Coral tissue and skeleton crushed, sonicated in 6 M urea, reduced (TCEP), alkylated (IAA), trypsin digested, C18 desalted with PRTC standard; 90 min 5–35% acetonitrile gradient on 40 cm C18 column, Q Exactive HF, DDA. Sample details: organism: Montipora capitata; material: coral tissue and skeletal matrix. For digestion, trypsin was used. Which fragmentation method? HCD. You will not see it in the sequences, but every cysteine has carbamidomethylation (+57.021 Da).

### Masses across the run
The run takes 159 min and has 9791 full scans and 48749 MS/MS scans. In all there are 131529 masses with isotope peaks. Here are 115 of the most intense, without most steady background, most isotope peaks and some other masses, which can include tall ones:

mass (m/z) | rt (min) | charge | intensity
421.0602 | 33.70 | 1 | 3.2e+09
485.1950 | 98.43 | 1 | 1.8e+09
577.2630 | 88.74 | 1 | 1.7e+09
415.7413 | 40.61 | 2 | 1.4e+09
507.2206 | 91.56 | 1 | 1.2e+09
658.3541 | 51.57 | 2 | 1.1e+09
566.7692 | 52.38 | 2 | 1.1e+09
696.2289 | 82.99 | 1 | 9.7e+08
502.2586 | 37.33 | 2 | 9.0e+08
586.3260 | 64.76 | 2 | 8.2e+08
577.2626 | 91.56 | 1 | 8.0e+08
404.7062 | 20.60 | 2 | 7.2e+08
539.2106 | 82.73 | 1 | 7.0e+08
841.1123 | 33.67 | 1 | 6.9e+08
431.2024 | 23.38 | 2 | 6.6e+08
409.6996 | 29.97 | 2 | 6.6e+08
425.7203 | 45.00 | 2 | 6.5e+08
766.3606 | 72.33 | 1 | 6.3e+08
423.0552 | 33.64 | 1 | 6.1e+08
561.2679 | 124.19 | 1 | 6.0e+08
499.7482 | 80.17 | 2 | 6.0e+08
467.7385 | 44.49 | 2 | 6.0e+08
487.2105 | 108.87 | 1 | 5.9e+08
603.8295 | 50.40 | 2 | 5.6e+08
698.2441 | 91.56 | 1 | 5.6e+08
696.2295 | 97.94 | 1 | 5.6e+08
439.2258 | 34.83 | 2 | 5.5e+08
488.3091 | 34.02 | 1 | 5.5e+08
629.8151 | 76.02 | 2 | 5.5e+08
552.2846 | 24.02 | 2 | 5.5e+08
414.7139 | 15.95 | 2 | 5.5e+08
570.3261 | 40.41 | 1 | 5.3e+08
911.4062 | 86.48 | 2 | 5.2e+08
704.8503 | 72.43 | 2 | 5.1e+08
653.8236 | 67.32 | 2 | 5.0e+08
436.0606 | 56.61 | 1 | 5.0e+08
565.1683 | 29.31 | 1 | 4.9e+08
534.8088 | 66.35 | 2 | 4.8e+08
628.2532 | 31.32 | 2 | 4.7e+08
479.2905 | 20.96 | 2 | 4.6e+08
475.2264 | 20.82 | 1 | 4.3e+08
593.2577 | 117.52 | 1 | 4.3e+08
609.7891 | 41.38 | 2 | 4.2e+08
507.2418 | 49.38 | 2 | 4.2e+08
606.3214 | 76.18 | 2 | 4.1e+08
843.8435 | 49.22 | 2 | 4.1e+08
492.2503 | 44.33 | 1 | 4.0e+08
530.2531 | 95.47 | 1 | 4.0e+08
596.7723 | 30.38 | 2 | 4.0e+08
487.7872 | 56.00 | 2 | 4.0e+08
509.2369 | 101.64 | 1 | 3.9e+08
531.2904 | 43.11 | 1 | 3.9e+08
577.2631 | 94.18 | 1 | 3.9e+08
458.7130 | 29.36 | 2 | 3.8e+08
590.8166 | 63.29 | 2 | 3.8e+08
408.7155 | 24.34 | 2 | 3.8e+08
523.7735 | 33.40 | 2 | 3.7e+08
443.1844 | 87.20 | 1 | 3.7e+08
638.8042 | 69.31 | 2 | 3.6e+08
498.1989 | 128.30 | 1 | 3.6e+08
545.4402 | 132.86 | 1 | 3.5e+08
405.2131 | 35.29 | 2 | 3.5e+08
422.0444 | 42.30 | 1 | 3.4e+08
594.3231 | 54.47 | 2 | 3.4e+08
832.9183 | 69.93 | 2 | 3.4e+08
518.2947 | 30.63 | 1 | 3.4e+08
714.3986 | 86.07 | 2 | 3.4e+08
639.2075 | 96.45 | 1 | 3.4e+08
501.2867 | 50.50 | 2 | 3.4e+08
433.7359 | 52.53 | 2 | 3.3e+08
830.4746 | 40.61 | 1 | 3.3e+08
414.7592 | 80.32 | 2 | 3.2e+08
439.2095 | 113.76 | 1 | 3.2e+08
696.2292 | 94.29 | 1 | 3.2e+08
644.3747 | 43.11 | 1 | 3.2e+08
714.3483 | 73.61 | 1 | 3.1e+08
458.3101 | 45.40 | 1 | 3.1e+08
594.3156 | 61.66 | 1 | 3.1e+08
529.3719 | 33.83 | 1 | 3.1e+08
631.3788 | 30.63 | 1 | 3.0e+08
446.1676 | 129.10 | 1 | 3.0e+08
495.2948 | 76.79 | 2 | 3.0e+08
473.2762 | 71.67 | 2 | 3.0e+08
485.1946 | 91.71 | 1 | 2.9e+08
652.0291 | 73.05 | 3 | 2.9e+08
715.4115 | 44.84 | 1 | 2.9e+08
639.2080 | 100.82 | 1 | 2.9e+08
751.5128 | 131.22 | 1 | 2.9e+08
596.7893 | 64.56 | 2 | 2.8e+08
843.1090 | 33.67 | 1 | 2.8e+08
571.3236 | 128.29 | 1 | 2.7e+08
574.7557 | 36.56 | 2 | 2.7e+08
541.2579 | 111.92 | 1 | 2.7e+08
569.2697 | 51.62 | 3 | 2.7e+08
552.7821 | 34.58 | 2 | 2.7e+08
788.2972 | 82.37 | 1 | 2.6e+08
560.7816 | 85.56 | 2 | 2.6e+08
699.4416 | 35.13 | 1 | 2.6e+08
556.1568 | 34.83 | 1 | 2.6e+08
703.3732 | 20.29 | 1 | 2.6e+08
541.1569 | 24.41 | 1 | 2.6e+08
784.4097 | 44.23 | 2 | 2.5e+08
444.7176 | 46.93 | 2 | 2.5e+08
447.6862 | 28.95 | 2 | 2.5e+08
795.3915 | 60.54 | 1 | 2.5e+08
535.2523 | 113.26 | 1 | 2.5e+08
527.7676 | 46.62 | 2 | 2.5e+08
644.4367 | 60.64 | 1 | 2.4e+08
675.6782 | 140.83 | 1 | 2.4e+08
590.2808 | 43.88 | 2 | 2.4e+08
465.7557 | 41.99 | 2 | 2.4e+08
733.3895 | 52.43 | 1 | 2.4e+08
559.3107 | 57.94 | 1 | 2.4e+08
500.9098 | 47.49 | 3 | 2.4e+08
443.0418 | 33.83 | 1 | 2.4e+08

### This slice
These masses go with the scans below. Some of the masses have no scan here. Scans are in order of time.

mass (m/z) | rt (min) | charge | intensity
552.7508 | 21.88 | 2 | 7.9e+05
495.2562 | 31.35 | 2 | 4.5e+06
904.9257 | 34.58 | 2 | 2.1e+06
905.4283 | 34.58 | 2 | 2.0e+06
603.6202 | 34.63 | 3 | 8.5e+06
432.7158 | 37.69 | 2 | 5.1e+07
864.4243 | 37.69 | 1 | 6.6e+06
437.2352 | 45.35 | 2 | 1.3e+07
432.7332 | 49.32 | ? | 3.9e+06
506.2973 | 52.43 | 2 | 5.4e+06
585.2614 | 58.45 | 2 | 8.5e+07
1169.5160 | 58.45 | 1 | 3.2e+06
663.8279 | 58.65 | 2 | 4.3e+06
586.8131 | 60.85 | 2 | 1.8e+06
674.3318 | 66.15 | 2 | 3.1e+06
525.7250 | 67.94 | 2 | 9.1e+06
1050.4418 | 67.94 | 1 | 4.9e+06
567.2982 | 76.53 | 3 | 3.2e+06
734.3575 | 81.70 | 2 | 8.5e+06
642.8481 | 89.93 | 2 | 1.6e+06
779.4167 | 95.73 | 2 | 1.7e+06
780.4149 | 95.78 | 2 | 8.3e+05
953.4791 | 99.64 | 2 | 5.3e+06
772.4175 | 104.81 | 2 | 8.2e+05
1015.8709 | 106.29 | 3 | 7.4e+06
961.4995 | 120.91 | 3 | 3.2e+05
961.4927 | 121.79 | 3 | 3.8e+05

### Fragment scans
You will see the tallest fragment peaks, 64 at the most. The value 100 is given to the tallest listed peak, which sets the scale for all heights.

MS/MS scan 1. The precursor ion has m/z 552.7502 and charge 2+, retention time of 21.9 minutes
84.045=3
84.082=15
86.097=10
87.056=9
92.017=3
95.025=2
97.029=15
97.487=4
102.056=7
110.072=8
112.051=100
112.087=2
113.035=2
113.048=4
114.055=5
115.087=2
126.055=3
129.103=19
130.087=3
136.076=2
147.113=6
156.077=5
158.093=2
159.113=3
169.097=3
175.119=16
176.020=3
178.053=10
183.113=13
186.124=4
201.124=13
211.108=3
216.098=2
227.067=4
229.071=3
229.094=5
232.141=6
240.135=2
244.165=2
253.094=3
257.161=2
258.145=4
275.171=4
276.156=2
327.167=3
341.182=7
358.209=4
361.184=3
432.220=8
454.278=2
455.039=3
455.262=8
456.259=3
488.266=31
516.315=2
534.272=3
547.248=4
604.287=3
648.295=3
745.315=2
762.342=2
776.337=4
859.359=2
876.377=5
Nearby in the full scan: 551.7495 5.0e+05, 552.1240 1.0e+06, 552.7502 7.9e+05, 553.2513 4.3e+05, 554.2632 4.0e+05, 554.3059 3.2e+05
Leading candidate: EVNNTDAEGR 99%
Peaks accounted for: 84.05 is imm E-H2O, 87.06 is imm N, 102.06 is a1, 112.09 is imm R-NH3, 158.09 is y1-NH3, 175.12 is y1, 201.12 is a2, 211.11 is b2-H2O, 232.14 is y2, 361.18 is y3, 432.22 is y4, 547.25 is y5, 648.30 is y6, 745.32 is y7-NH3, 762.34 is y7, 859.36 is y8-NH3, 876.38 is y8

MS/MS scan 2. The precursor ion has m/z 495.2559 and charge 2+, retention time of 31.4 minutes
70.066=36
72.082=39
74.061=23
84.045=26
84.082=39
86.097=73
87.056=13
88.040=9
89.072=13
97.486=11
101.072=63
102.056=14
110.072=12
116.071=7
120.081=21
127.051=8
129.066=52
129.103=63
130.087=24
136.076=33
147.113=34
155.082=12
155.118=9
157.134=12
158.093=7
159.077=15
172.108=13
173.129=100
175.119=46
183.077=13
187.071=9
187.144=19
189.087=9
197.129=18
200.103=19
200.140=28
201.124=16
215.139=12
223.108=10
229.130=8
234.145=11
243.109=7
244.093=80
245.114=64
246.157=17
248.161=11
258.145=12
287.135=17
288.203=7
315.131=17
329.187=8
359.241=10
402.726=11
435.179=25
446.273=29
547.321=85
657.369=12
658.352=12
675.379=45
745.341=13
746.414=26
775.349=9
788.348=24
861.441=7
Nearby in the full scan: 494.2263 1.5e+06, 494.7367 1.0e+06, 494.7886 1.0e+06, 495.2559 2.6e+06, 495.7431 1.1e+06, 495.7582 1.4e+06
Leading candidate: AGDAQTSLAR 99%
Peaks accounted for: 74.06 is imm T, 84.05 is imm Q-NH3, 86.10 is imm L/I, 88.04 is imm D, 101.07 is a2, 129.07 is b2, 158.09 is y1-NH3, 175.12 is y1, 229.13 is y2-NH3, 244.09 is b3, 246.16 is y2, 287.14 is a4, 315.13 is b4, 329.19 is y6-H2O++, 359.24 is y3, 446.27 is y4, 547.32 is y5, 657.37 is y6-H2O, 658.35 is y6-NH3, 675.38 is y6, 746.41 is y7, 861.44 is y8

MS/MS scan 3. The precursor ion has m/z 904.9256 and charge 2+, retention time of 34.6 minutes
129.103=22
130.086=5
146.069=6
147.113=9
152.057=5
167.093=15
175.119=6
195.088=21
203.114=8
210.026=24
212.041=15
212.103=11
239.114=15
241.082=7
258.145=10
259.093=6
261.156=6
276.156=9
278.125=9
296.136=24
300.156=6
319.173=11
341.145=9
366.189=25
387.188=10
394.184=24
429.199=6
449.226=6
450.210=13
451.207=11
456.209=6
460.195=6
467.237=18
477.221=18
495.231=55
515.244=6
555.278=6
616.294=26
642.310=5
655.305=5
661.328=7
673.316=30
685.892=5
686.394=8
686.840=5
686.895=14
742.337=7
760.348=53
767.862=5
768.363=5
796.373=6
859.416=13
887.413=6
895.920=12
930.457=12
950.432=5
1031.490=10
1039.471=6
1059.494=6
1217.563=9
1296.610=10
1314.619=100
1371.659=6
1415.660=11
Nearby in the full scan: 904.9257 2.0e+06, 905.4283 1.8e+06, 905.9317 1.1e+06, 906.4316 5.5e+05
Leading candidate: AQGHTPGTEAVSGPNEEK 99%
Peaks accounted for: 129.10 is y1-H2O, 130.09 is y1-NH3, 147.11 is y1, 167.09 is int GH-CO, 195.09 is int GH, 212.10 is int PN, 239.11 is b3-H2O, 241.08 is int EE-H2O, 258.15 is y2-H2O, 259.09 is int EE, 276.16 is y2, 278.13 is int GHT-H2O, 296.14 is int GHT, 300.16 is int EAV, 341.15 is int PNE, 366.19 is a4, 387.19 is y3-H2O, 394.18 is b4, 456.21 is int PGTEA, 467.24 is a5, 477.22 is b5-H2O, 495.23 is b5, 555.28 is int PGTEAV, 616.29 is y5, 655.31 is y6-H2O, 673.32 is y6, 742.34 is y7-H2O, 760.35 is y7, 767.86 is y15-H2O++, 768.36 is y15-H2O++ iso1, 796.37 is y16-H2O++, 859.42 is y8, 895.92 is prec-H2O++, 930.46 is y9, 950.43 is b10, 1031.49 is b11-H2O, 1059.49 is y10, 1217.56 is y12, 1296.61 is y13-H2O, 1314.62 is y13, 1415.66 is y14

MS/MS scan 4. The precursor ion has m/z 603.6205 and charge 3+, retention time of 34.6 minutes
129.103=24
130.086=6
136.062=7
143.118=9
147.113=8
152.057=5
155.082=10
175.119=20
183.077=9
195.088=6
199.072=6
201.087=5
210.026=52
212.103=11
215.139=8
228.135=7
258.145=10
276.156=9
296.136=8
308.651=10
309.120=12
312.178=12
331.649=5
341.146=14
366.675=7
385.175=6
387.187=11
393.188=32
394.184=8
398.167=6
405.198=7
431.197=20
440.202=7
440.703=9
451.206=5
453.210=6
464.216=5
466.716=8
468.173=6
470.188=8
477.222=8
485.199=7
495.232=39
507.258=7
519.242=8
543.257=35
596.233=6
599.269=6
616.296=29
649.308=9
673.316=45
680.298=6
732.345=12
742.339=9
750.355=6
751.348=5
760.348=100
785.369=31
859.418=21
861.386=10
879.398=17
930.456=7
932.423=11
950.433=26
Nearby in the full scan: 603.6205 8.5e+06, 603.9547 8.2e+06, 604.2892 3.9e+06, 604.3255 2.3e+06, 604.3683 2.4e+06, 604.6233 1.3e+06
The same neutral mass as scan 3, at another charge and at about the same time. Shared peaks include that scan's b10, y1, y2, y5, y6, y7, y8 and y9.
Leading candidate: AQGHTPGTEAVSGPNEEK 99%
Peaks accounted for: 129.10 is y1-H2O, 130.09 is y1-NH3, 147.11 is y1, 155.08 is int PG, 183.08 is b2-NH3, 195.09 is int GH, 201.09 is int EA, 212.10 is int PN, 258.15 is y2-H2O, 276.16 is y2, 296.14 is int GHT, 308.65 is y5++, 341.15 is int PNE, 366.68 is b8-H2O++, 385.18 is int PGTE, 387.19 is y3-H2O, 393.19 is int GHTP, 394.18 is b4, 398.17 is int GPNE, 405.20 is y3, 431.20 is b9-H2O++, 440.20 is b9++, 466.72 is b10-H2O++, 470.19 is int PNEE, 477.22 is b5-H2O, 495.23 is b5, 519.24 is y4, 599.27 is y5-NH3, 616.30 is y5, 649.31 is b7, 673.32 is y6, 732.35 is b8-H2O, 742.34 is y7-H2O, 750.36 is b8, 760.35 is y7, 859.42 is y8, 861.39 is b9-H2O, 879.40 is b9, 930.46 is y9, 932.42 is b10-H2O, 950.43 is b10

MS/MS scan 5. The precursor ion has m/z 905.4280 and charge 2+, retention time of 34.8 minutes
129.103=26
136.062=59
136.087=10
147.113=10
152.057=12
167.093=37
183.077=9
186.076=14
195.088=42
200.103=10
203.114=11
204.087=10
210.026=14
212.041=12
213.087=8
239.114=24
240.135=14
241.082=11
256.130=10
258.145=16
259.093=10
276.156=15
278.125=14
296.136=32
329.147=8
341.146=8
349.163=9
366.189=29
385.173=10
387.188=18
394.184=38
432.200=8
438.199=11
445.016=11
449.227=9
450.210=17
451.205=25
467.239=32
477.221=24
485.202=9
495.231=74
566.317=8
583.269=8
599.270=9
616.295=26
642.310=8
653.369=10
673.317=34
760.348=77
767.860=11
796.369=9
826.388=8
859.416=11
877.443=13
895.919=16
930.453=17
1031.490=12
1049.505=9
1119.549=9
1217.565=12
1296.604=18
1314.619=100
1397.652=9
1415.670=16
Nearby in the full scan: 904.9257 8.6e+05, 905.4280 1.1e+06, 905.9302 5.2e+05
Leading candidate: AQGHTPGTEAVSGPNEEK selected as M+1 99%
Peaks accounted for: 129.10 is y1-H2O, 147.11 is y1, 167.09 is int GH-CO, 183.08 is b2-NH3, 195.09 is int GH, 200.10 is b2, 239.11 is b3-H2O, 241.08 is int EE-H2O, 256.13 is int TPG, 258.15 is y2-H2O, 259.09 is int EE, 276.16 is y2, 278.13 is int GHT-H2O, 296.14 is int GHT, 341.15 is int PNE, 366.19 is a4, 385.17 is int PGTE, 387.19 is y3-H2O, 394.18 is b4, 467.24 is a5, 477.22 is b5-H2O, 495.23 is b5, 599.27 is y5-NH3, 616.30 is y5, 673.32 is y6, 760.35 is y7, 767.86 is y15-H2O++, 796.37 is y16-H2O++, 859.42 is y8, 895.92 is prec-H2O++, 930.45 is y9, 1031.49 is b11-H2O, 1049.51 is b11, 1217.57 is y12, 1296.60 is y13-H2O, 1314.62 is y13, 1397.65 is y14-H2O, 1415.67 is y14

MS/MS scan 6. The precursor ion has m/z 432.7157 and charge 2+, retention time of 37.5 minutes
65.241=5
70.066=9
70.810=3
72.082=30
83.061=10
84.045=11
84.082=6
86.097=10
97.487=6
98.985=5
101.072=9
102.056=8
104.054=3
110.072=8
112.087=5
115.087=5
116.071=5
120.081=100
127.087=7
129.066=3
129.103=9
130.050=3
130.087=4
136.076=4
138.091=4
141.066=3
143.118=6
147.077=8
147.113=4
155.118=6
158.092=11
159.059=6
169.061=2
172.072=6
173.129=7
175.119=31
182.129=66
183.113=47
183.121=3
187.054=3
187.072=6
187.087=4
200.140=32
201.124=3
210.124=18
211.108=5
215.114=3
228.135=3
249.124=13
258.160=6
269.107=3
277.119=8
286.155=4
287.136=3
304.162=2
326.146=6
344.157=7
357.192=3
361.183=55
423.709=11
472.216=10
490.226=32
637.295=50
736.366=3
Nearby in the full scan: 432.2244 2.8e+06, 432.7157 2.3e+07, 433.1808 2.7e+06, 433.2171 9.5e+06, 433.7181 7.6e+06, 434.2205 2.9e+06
Leading candidate: QVFEGER 99%
Peaks accounted for: 72.08 is imm V, 84.05 is imm E-H2O, 101.07 is a1, 102.06 is imm E, 112.09 is imm R-NH3, 120.08 is imm F, 158.09 is y1-NH3, 169.06 is int EG-H2O, 175.12 is y1, 187.07 is int EG, 200.14 is a2, 210.12 is b2-H2O, 211.11 is b2-NH3, 228.14 is b2, 249.12 is int FE-CO, 277.12 is int FE, 286.16 is y2-H2O, 287.14 is y2-NH3, 304.16 is y2, 344.16 is y3-NH3, 357.19 is b3-H2O, 361.18 is y3, 423.71 is prec-H2O++, 472.22 is y4-H2O, 490.23 is y4, 637.30 is y5, 736.37 is y6

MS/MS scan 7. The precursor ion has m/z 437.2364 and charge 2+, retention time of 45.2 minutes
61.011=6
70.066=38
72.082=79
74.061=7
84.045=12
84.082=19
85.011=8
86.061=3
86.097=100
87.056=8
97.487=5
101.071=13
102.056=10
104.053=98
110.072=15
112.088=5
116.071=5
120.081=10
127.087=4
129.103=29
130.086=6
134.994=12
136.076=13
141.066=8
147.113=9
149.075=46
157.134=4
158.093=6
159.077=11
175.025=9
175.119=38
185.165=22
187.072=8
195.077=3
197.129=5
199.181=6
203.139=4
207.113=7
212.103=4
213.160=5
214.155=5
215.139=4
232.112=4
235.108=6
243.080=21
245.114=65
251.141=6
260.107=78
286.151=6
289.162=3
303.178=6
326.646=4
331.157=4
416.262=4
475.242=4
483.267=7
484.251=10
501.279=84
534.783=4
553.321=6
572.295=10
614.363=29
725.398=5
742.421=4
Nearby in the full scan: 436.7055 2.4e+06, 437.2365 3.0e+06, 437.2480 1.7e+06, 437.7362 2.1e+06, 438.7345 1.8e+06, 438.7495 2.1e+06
Leading candidate: MQIPTQR 95%
Peaks accounted for: 70.07 is imm P, 74.06 is imm T, 84.05 is imm Q-NH3, 86.10 is imm L/I, 101.07 is imm Q, 104.05 is imm M, 112.09 is imm R-NH3, 158.09 is y1-NH3, 175.12 is y1, 232.11 is a2, 243.08 is b2-NH3, 251.14 is y4++, 260.11 is b2, 286.15 is y2-NH3, 303.18 is y2, 483.27 is y4-H2O, 484.25 is y4-NH3, 501.28 is y4, 614.36 is y5, 725.40 is y6-NH3, 742.42 is y6

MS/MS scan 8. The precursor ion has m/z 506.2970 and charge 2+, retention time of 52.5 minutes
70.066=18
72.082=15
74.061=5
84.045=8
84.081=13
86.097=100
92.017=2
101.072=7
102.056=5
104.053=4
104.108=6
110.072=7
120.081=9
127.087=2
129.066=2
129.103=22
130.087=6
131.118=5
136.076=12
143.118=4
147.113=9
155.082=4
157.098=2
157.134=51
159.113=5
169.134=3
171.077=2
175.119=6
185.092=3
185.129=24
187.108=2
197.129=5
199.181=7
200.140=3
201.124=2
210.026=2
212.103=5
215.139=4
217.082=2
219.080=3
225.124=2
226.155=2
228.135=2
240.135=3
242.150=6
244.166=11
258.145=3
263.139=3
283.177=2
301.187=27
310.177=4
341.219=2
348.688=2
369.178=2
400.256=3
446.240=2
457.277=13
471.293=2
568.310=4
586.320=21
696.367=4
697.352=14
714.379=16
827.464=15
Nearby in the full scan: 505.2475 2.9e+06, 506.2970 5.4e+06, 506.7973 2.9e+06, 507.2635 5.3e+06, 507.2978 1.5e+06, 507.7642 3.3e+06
Leading candidate: ALLQEGVGPK 99%
Peaks accounted for: 70.07 is imm P, 72.08 is imm V, 84.05 is imm E-H2O, 84.08 is imm K-NH3, 86.10 is imm L/I, 101.07 is imm Q, 102.06 is imm E, 127.09 is int GP-CO, 129.10 is y1-H2O, 130.09 is y1-NH3, 147.11 is y1, 155.08 is int GP, 157.10 is int GV, 157.13 is a2, 185.13 is b2, 226.16 is y2-H2O, 242.15 is int LQ, 244.17 is y2, 283.18 is y3-H2O, 301.19 is y3, 348.69 is y7-H2O++, 400.26 is y4, 457.28 is y5, 568.31 is y6-H2O, 586.32 is y6, 696.37 is y7-H2O, 697.35 is y7-NH3, 714.38 is y7, 827.46 is y8

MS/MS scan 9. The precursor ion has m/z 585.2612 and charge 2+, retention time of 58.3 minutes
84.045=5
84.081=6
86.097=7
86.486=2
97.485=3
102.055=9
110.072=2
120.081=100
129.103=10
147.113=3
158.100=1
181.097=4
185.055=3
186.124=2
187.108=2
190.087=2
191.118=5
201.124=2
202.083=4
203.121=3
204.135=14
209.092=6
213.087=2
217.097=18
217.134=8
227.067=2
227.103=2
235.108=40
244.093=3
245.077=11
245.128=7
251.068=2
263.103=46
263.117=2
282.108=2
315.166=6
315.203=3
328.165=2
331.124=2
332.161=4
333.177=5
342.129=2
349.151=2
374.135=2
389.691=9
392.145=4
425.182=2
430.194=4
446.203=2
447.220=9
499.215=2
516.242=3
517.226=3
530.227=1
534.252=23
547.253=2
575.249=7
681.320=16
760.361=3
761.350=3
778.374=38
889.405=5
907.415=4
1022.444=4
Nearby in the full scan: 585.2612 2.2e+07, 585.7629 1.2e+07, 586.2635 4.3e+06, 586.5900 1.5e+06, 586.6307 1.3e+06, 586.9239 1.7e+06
Leading candidate: FDEPFSNEGK 99%
Peaks accounted for: 84.05 is imm E-H2O, 84.08 is imm K-NH3, 102.06 is imm E, 120.08 is imm F, 129.10 is y1-H2O, 147.11 is y1, 186.12 is y2-H2O, 187.11 is y2-NH3, 202.08 is int SN, 204.14 is y2, 209.09 is int EP-H2O, 217.13 is int PF-CO, 227.07 is int DE-H2O, 227.10 is int EP, 235.11 is a2, 244.09 is int NE, 245.08 is int DE, 245.13 is int PF, 263.10 is b2, 315.17 is y3-H2O, 331.12 is int SNE, 332.16 is y6-H2O++, 333.18 is y3, 342.13 is int DEP, 349.15 is int FSN, 374.14 is b3-H2O, 389.69 is y7++, 392.15 is b3, 430.19 is y4-NH3, 446.20 is int PFSN, 447.22 is y4, 516.24 is y5-H2O, 517.23 is y5-NH3, 534.25 is y5, 575.25 is int PFSNE, 681.32 is y6, 760.36 is y7-H2O, 761.35 is y7-NH3, 778.37 is y7, 889.41 is y8-H2O, 907.42 is y8, 1022.44 is y9

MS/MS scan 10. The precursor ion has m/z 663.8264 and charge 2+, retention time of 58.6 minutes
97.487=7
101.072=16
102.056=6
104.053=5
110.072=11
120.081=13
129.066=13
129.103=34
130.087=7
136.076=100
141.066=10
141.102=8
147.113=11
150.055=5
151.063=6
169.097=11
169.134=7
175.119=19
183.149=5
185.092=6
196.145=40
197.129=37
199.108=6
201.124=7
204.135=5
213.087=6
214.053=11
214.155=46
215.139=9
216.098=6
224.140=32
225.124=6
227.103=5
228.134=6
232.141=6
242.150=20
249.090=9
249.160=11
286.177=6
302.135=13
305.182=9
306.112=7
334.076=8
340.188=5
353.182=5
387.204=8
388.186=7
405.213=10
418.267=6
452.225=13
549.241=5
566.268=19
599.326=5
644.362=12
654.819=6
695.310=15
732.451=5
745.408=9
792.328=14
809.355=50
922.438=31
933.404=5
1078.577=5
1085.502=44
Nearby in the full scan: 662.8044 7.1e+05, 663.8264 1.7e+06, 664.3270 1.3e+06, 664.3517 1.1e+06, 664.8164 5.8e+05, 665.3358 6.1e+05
Leading candidate: QLYLNENGYGR 99%
Peaks accounted for: 101.07 is a1, 102.06 is imm E, 136.08 is imm Y, 175.12 is y1, 214.16 is a2, 224.14 is b2-H2O, 225.12 is b2-NH3, 228.13 is int LN, 232.14 is y2, 242.15 is b2, 387.20 is b3-H2O, 388.19 is b3-NH3, 405.21 is b3, 452.23 is y4, 549.24 is y5-NH3, 566.27 is y5, 654.82 is prec-H2O++, 695.31 is y6, 792.33 is y7-NH3, 809.36 is y7, 922.44 is y8, 1085.50 is y9

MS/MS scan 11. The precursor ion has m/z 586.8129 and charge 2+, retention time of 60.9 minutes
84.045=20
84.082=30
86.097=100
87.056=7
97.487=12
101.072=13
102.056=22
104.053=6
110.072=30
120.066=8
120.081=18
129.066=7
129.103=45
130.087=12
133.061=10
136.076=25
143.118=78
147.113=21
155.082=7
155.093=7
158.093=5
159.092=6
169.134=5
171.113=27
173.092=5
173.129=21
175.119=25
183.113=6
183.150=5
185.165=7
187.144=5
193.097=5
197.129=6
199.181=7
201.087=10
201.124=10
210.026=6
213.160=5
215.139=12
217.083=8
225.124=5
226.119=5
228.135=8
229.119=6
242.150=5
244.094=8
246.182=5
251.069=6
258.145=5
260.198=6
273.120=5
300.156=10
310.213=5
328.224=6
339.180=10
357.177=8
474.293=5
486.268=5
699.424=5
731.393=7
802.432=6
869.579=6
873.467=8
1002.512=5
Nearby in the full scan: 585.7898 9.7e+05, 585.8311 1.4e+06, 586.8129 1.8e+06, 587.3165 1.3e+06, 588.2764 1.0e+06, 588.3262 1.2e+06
Leading candidate: GIEAAEQDLVK 99%
Peaks accounted for: 84.05 is imm E-H2O, 84.08 is imm K-NH3, 86.10 is imm L/I, 101.07 is imm Q, 102.06 is imm E, 129.10 is y1-H2O, 130.09 is y1-NH3, 143.12 is a2, 147.11 is y1, 171.11 is b2, 246.18 is y2, 300.16 is b3, 357.18 is int QDL, 474.29 is y4, 731.39 is y6, 802.43 is y7, 873.47 is y8, 1002.51 is y9

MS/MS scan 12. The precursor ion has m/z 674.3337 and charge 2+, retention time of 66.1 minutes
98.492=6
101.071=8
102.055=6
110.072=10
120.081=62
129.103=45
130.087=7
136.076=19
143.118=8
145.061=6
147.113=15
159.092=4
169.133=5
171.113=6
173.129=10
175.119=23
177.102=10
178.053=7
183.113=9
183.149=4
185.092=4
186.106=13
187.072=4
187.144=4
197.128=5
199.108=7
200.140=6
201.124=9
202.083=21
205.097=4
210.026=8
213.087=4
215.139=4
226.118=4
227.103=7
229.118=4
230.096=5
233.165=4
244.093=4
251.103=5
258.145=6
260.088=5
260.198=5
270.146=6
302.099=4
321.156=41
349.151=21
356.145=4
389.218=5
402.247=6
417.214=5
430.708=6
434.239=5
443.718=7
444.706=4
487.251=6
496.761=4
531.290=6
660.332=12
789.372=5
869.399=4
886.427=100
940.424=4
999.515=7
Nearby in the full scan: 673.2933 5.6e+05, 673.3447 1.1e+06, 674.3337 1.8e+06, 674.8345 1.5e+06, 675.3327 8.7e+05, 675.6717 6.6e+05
Leading candidate: SGGFIPEEENLR 99%
Peaks accounted for: 102.06 is imm E, 120.08 is imm F, 145.06 is b2, 175.12 is y1, 177.10 is int GF-CO, 199.11 is int PE-CO, 202.08 is b3, 205.10 is int GF, 227.10 is int PE, 244.09 is int EN, 321.16 is a4, 349.15 is b4, 356.15 is int PEE, 402.25 is y3, 443.72 is y7++, 531.29 is y4, 660.33 is y5, 789.37 is y6, 869.40 is y7-NH3, 886.43 is y7, 999.52 is y8

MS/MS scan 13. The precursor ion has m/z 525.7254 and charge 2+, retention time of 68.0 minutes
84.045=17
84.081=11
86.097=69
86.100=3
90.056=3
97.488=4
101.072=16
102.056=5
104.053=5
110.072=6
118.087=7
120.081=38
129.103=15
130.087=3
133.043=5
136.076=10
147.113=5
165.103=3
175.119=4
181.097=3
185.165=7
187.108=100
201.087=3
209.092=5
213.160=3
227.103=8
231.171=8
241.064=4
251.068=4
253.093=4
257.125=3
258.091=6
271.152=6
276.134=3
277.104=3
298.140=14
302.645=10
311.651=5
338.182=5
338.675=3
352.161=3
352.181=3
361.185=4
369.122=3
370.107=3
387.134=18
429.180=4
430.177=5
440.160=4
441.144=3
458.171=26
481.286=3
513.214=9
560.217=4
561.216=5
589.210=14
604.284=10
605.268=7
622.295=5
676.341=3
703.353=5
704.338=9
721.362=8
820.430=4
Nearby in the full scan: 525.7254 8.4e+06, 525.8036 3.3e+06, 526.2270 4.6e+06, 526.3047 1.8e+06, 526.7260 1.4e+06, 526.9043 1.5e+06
Leading candidate: CPEAMFQPA 99%
Peaks accounted for: 84.05 is imm E-H2O, 90.06 is y1, 101.07 is imm Q, 102.06 is imm E, 104.05 is imm M, 120.08 is imm F, 133.04 is a1, 187.11 is y2, 258.09 is b2, 298.14 is y3-NH3, 369.12 is b3-H2O, 387.13 is b3, 429.18 is int PEAM, 430.18 is a4, 440.16 is b4-H2O, 458.17 is b4, 561.22 is a5, 589.21 is b5

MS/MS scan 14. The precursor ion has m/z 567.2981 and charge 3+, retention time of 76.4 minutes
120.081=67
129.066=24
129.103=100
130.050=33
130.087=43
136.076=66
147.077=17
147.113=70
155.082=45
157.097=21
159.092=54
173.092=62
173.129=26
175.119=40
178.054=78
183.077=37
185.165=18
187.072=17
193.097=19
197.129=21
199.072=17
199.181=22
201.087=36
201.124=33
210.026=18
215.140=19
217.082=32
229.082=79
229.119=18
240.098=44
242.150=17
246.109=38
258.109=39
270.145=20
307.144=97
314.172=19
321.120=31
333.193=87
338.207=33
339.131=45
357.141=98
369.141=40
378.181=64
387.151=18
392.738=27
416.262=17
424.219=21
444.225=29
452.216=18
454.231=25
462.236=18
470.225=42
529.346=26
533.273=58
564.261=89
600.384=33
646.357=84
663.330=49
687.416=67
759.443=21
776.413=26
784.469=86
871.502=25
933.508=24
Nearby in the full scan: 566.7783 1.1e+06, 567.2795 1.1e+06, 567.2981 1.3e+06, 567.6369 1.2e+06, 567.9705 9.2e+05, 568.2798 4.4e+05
Leading candidate: EAADIISESPSALQLR 90%
Peaks accounted for: 173.09 is a2, 175.12 is y1, 183.08 is b2-H2O, 201.09 is b2, 369.14 is b4-H2O, 387.15 is b4, 392.74 is y7++, 416.26 is y3, 529.35 is y4, 600.38 is y5, 687.42 is y6, 784.47 is y7, 871.50 is y8

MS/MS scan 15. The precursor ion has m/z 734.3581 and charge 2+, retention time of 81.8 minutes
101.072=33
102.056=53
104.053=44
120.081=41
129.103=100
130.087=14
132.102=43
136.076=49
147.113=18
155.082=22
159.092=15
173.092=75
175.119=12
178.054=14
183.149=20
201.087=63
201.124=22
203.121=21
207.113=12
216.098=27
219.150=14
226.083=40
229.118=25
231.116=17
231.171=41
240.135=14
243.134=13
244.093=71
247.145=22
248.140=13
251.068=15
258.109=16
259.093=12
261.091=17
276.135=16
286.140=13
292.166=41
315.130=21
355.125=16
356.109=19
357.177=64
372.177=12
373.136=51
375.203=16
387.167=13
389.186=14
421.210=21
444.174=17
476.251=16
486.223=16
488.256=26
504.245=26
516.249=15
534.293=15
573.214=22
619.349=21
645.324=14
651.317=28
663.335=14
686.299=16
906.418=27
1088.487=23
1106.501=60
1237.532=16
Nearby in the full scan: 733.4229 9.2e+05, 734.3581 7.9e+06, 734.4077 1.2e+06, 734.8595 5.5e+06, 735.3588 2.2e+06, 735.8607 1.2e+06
Leading candidate: AENEEIYKEMVL 99%
Peaks accounted for: 102.06 is imm E, 104.05 is imm M, 132.10 is y1, 136.08 is imm Y, 173.09 is a2, 201.09 is b2, 231.17 is y2, 315.13 is b3, 355.13 is int ENE-H2O, 372.18 is int EEI, 373.14 is int ENE, 389.19 is int KEM, 421.21 is int YKE, 444.17 is b4, 486.22 is int NEEI, 488.26 is int KEMV, 534.29 is int EIYK, 573.21 is b5, 619.35 is y5, 686.30 is b6, 1088.49 is b9-H2O, 1106.50 is b9, 1237.53 is b10

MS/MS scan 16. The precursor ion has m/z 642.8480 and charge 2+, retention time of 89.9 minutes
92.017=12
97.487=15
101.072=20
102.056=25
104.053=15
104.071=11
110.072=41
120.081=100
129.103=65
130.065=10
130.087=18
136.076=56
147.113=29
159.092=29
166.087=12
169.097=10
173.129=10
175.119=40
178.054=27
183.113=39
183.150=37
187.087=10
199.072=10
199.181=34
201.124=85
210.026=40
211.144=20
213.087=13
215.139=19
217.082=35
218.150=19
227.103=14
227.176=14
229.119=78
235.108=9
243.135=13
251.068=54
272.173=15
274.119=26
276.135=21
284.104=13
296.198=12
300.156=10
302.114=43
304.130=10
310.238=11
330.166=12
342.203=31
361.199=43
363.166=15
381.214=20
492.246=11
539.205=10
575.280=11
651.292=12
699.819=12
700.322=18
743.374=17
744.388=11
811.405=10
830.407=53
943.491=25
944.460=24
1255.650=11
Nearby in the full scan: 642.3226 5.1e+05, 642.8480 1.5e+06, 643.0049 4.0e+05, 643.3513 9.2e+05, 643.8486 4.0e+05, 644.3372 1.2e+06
Leading candidate: LDILSSFQYAK 99%
Peaks accounted for: 101.07 is imm Q, 120.08 is imm F, 129.10 is y1-H2O, 130.09 is y1-NH3, 136.08 is imm Y, 147.11 is y1, 201.12 is a2, 218.15 is y2, 229.12 is b2, 342.20 is b3, 363.17 is int SFQ, 381.21 is y3, 492.25 is y4-NH3, 743.37 is y6, 830.41 is y7, 943.49 is y8

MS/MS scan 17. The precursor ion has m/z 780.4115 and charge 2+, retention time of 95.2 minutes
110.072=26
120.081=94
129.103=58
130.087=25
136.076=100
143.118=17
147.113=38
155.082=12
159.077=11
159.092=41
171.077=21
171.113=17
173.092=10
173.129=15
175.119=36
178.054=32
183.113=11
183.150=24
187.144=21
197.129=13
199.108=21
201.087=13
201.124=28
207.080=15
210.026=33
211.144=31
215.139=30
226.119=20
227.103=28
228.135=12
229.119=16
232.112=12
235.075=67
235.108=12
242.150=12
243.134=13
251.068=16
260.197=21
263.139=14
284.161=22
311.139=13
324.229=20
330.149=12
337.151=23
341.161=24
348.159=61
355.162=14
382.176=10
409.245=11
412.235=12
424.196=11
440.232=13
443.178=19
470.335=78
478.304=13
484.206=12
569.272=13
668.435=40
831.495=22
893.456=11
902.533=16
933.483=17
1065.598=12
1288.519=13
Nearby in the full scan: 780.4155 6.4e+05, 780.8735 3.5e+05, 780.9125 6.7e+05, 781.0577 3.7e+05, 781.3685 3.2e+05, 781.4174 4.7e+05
Leading candidate: M[Oxidation]SLFYAYPTPLLK 99%
Peaks accounted for: 120.08 is imm F, 129.10 is y1-H2O, 130.09 is y1-NH3, 136.08 is imm Y, 147.11 is y1, 171.08 is b2-CH4SO, 207.08 is a2, 235.08 is b2, 260.20 is y2, 284.16 is b3-CH4SO, 324.23 is int PLL, 330.15 is b3-H2O, 348.16 is b3, 382.18 is int FYA, 409.25 is int PTPL, 470.34 is y4, 668.44 is y6, 831.50 is y7, 902.53 is y8, 1065.60 is y9

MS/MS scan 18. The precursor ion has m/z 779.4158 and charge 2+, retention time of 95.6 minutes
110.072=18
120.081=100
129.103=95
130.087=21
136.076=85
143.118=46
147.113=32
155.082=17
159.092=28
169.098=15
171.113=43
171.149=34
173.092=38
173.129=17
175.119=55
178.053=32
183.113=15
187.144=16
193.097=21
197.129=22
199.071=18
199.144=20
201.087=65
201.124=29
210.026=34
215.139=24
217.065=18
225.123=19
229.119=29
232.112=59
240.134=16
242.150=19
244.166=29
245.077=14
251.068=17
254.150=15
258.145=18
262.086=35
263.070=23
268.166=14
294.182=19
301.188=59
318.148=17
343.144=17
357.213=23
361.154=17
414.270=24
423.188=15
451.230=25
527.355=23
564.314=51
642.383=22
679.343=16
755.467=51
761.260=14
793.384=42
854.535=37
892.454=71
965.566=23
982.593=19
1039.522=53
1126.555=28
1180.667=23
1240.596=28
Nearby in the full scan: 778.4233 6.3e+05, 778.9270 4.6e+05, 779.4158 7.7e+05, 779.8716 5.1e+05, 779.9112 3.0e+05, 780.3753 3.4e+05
Leading candidate: SEIDMQVLDLLGPK 98%
Peaks accounted for: 129.10 is y1-H2O, 130.09 is y1-NH3, 147.11 is y1, 199.07 is b2-H2O, 244.17 is y2, 268.17 is int LGP, 301.19 is y3, 414.27 is y4, 527.36 is y5, 642.38 is y6, 755.47 is y7, 854.54 is y8, 965.57 is y9-NH3, 982.59 is y9, 1126.56 is b10-H2O

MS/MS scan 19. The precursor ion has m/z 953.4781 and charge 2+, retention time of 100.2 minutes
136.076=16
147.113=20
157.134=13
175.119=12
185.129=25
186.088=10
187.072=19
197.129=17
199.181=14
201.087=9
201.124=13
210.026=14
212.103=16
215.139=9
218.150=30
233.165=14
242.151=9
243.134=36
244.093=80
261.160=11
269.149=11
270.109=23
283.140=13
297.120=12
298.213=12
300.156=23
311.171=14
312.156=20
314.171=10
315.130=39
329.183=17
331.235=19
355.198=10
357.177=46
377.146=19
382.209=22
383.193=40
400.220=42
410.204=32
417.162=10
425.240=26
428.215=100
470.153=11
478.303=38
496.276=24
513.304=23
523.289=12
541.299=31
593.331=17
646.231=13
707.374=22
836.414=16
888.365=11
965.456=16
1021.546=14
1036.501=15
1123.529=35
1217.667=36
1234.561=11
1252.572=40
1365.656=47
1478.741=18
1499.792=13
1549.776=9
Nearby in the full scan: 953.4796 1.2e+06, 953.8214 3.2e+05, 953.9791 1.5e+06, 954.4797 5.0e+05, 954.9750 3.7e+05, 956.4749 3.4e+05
Leading candidate: no peptide assigned

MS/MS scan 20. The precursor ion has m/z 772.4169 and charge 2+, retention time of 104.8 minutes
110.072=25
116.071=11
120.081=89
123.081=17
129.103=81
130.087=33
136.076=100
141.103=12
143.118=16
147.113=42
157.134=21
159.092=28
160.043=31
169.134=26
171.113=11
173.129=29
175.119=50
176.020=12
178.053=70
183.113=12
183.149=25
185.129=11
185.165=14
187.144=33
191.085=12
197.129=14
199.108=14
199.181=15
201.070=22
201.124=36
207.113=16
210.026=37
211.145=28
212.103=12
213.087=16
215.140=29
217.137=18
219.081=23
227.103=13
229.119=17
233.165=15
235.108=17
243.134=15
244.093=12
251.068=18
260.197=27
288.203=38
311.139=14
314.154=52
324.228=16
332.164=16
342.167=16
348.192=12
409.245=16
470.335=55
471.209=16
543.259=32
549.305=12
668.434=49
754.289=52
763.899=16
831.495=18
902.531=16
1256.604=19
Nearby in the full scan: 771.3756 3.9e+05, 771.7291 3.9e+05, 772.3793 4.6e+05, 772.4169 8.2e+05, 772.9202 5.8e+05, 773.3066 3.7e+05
Relative to scan 17, the neutral mass is about 15.99 Da lighter. Shared peaks include that scan's y1, y2, y4, y6, y7 and y8. Shifted by that mass: scan 17's b2 to 219.08, b3 to 332.16.
Leading candidate: MSLFYAYPTPLLK 99%
Peaks accounted for: 120.08 is imm F, 129.10 is y1-H2O, 130.09 is y1-NH3, 136.08 is imm Y, 147.11 is y1, 191.09 is a2, 201.07 is b2-H2O, 219.08 is b2, 260.20 is y2, 314.15 is b3-H2O, 324.23 is int PLL, 332.16 is b3, 348.19 is int SLF, 409.25 is int PTPL, 470.34 is y4, 668.43 is y6, 763.90 is prec-NH3++, 831.50 is y7, 902.53 is y8

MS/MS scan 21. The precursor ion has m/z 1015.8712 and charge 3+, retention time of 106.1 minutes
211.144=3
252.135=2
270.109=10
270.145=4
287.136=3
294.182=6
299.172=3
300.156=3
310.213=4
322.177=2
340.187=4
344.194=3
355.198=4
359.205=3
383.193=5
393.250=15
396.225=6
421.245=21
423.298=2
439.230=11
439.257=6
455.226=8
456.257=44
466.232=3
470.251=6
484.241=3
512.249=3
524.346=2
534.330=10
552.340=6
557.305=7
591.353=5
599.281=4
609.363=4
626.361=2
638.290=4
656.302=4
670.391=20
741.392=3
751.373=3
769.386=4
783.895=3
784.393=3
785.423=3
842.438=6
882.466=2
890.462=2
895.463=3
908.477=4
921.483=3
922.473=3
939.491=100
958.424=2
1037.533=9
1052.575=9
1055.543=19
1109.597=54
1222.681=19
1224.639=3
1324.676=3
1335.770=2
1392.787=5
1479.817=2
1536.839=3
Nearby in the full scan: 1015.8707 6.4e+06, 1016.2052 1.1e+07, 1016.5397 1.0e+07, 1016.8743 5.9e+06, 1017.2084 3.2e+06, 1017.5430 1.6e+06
Leading candidate: unidentified

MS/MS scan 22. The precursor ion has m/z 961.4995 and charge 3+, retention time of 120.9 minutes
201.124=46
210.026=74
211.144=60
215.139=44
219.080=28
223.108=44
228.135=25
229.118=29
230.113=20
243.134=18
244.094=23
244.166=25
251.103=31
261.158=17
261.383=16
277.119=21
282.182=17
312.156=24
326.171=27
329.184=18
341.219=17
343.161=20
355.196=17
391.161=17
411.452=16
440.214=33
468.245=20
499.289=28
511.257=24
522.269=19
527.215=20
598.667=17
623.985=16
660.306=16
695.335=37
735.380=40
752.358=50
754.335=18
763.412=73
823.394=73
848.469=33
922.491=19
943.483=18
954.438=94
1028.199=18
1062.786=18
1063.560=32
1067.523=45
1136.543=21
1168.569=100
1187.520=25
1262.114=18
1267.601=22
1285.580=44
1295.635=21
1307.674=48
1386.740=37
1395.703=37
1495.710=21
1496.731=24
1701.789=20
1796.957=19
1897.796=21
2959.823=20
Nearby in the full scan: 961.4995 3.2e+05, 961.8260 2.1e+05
Leading candidate: ASNTAEVHFDNVPIPVENVLGGVGNGFK selected as M+1 60%
Peaks accounted for: 522.27 is y5, 735.38 is y8, 848.47 is y9, 1285.58 is b12, 1386.74 is y14, 1495.71 is b14

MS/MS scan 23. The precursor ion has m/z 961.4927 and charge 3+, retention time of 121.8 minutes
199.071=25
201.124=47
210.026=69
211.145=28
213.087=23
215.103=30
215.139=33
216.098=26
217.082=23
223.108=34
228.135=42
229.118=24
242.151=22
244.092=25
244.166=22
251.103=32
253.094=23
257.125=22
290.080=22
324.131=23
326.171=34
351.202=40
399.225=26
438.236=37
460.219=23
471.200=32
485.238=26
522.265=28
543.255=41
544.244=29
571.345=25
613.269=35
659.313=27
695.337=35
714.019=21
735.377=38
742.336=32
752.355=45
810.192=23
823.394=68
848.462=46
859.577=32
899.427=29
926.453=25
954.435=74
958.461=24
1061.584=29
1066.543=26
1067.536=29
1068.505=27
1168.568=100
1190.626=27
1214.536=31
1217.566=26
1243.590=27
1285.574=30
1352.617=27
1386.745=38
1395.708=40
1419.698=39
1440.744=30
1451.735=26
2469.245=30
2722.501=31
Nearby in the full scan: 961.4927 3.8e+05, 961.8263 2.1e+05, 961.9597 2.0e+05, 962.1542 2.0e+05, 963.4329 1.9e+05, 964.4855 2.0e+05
Leading candidate: ASNTAEVHFDNVPIPVENVLGGVGNGFK selected as M+1 90%
Peaks accounted for: 351.20 is y3, 522.27 is y5, 735.38 is y8, 848.46 is y9, 1061.58 is y11, 1190.63 is y12, 1285.57 is b12, 1386.75 is y14

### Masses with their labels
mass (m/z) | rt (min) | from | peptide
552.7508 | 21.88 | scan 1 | EVNNTDAEGR
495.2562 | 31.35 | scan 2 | AGDAQTSLAR
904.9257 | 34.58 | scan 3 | AQGHTPGTEAVSGPNEEK
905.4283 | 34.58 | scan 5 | AQGHTPGTEAVSGPNEEK selected as M+1
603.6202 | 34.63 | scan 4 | AQGHTPGTEAVSGPNEEK
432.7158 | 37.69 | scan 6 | QVFEGER
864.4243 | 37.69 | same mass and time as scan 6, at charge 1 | QVFEGER
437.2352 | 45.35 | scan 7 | MQIPTQR
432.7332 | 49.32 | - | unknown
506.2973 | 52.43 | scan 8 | ALLQEGVGPK
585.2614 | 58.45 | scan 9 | FDEPFSNEGK
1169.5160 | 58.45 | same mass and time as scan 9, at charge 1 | FDEPFSNEGK
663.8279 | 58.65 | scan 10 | QLYLNENGYGR
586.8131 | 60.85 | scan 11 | GIEAAEQDLVK
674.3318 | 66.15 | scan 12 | SGGFIPEEENLR
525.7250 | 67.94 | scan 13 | CPEAMFQPA
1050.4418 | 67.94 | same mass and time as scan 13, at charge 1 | CPEAMFQPA
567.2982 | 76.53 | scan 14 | EAADIISESPSALQLR
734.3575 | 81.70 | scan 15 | AENEEIYKEMVL
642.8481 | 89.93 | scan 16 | LDILSSFQYAK
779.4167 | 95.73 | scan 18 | SEIDMQVLDLLGPK
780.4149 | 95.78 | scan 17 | M[Oxidation]SLFYAYPTPLLK
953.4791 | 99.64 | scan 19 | unknown
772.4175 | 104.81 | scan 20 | MSLFYAYPTPLLK
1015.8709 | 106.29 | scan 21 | unknown
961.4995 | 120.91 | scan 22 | ASNTAEVHFDNVPIPVENVLGGVGNGFK selected as M+1 (uncertain)
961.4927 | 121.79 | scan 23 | ASNTAEVHFDNVPIPVENVLGGVGNGFK selected as M+1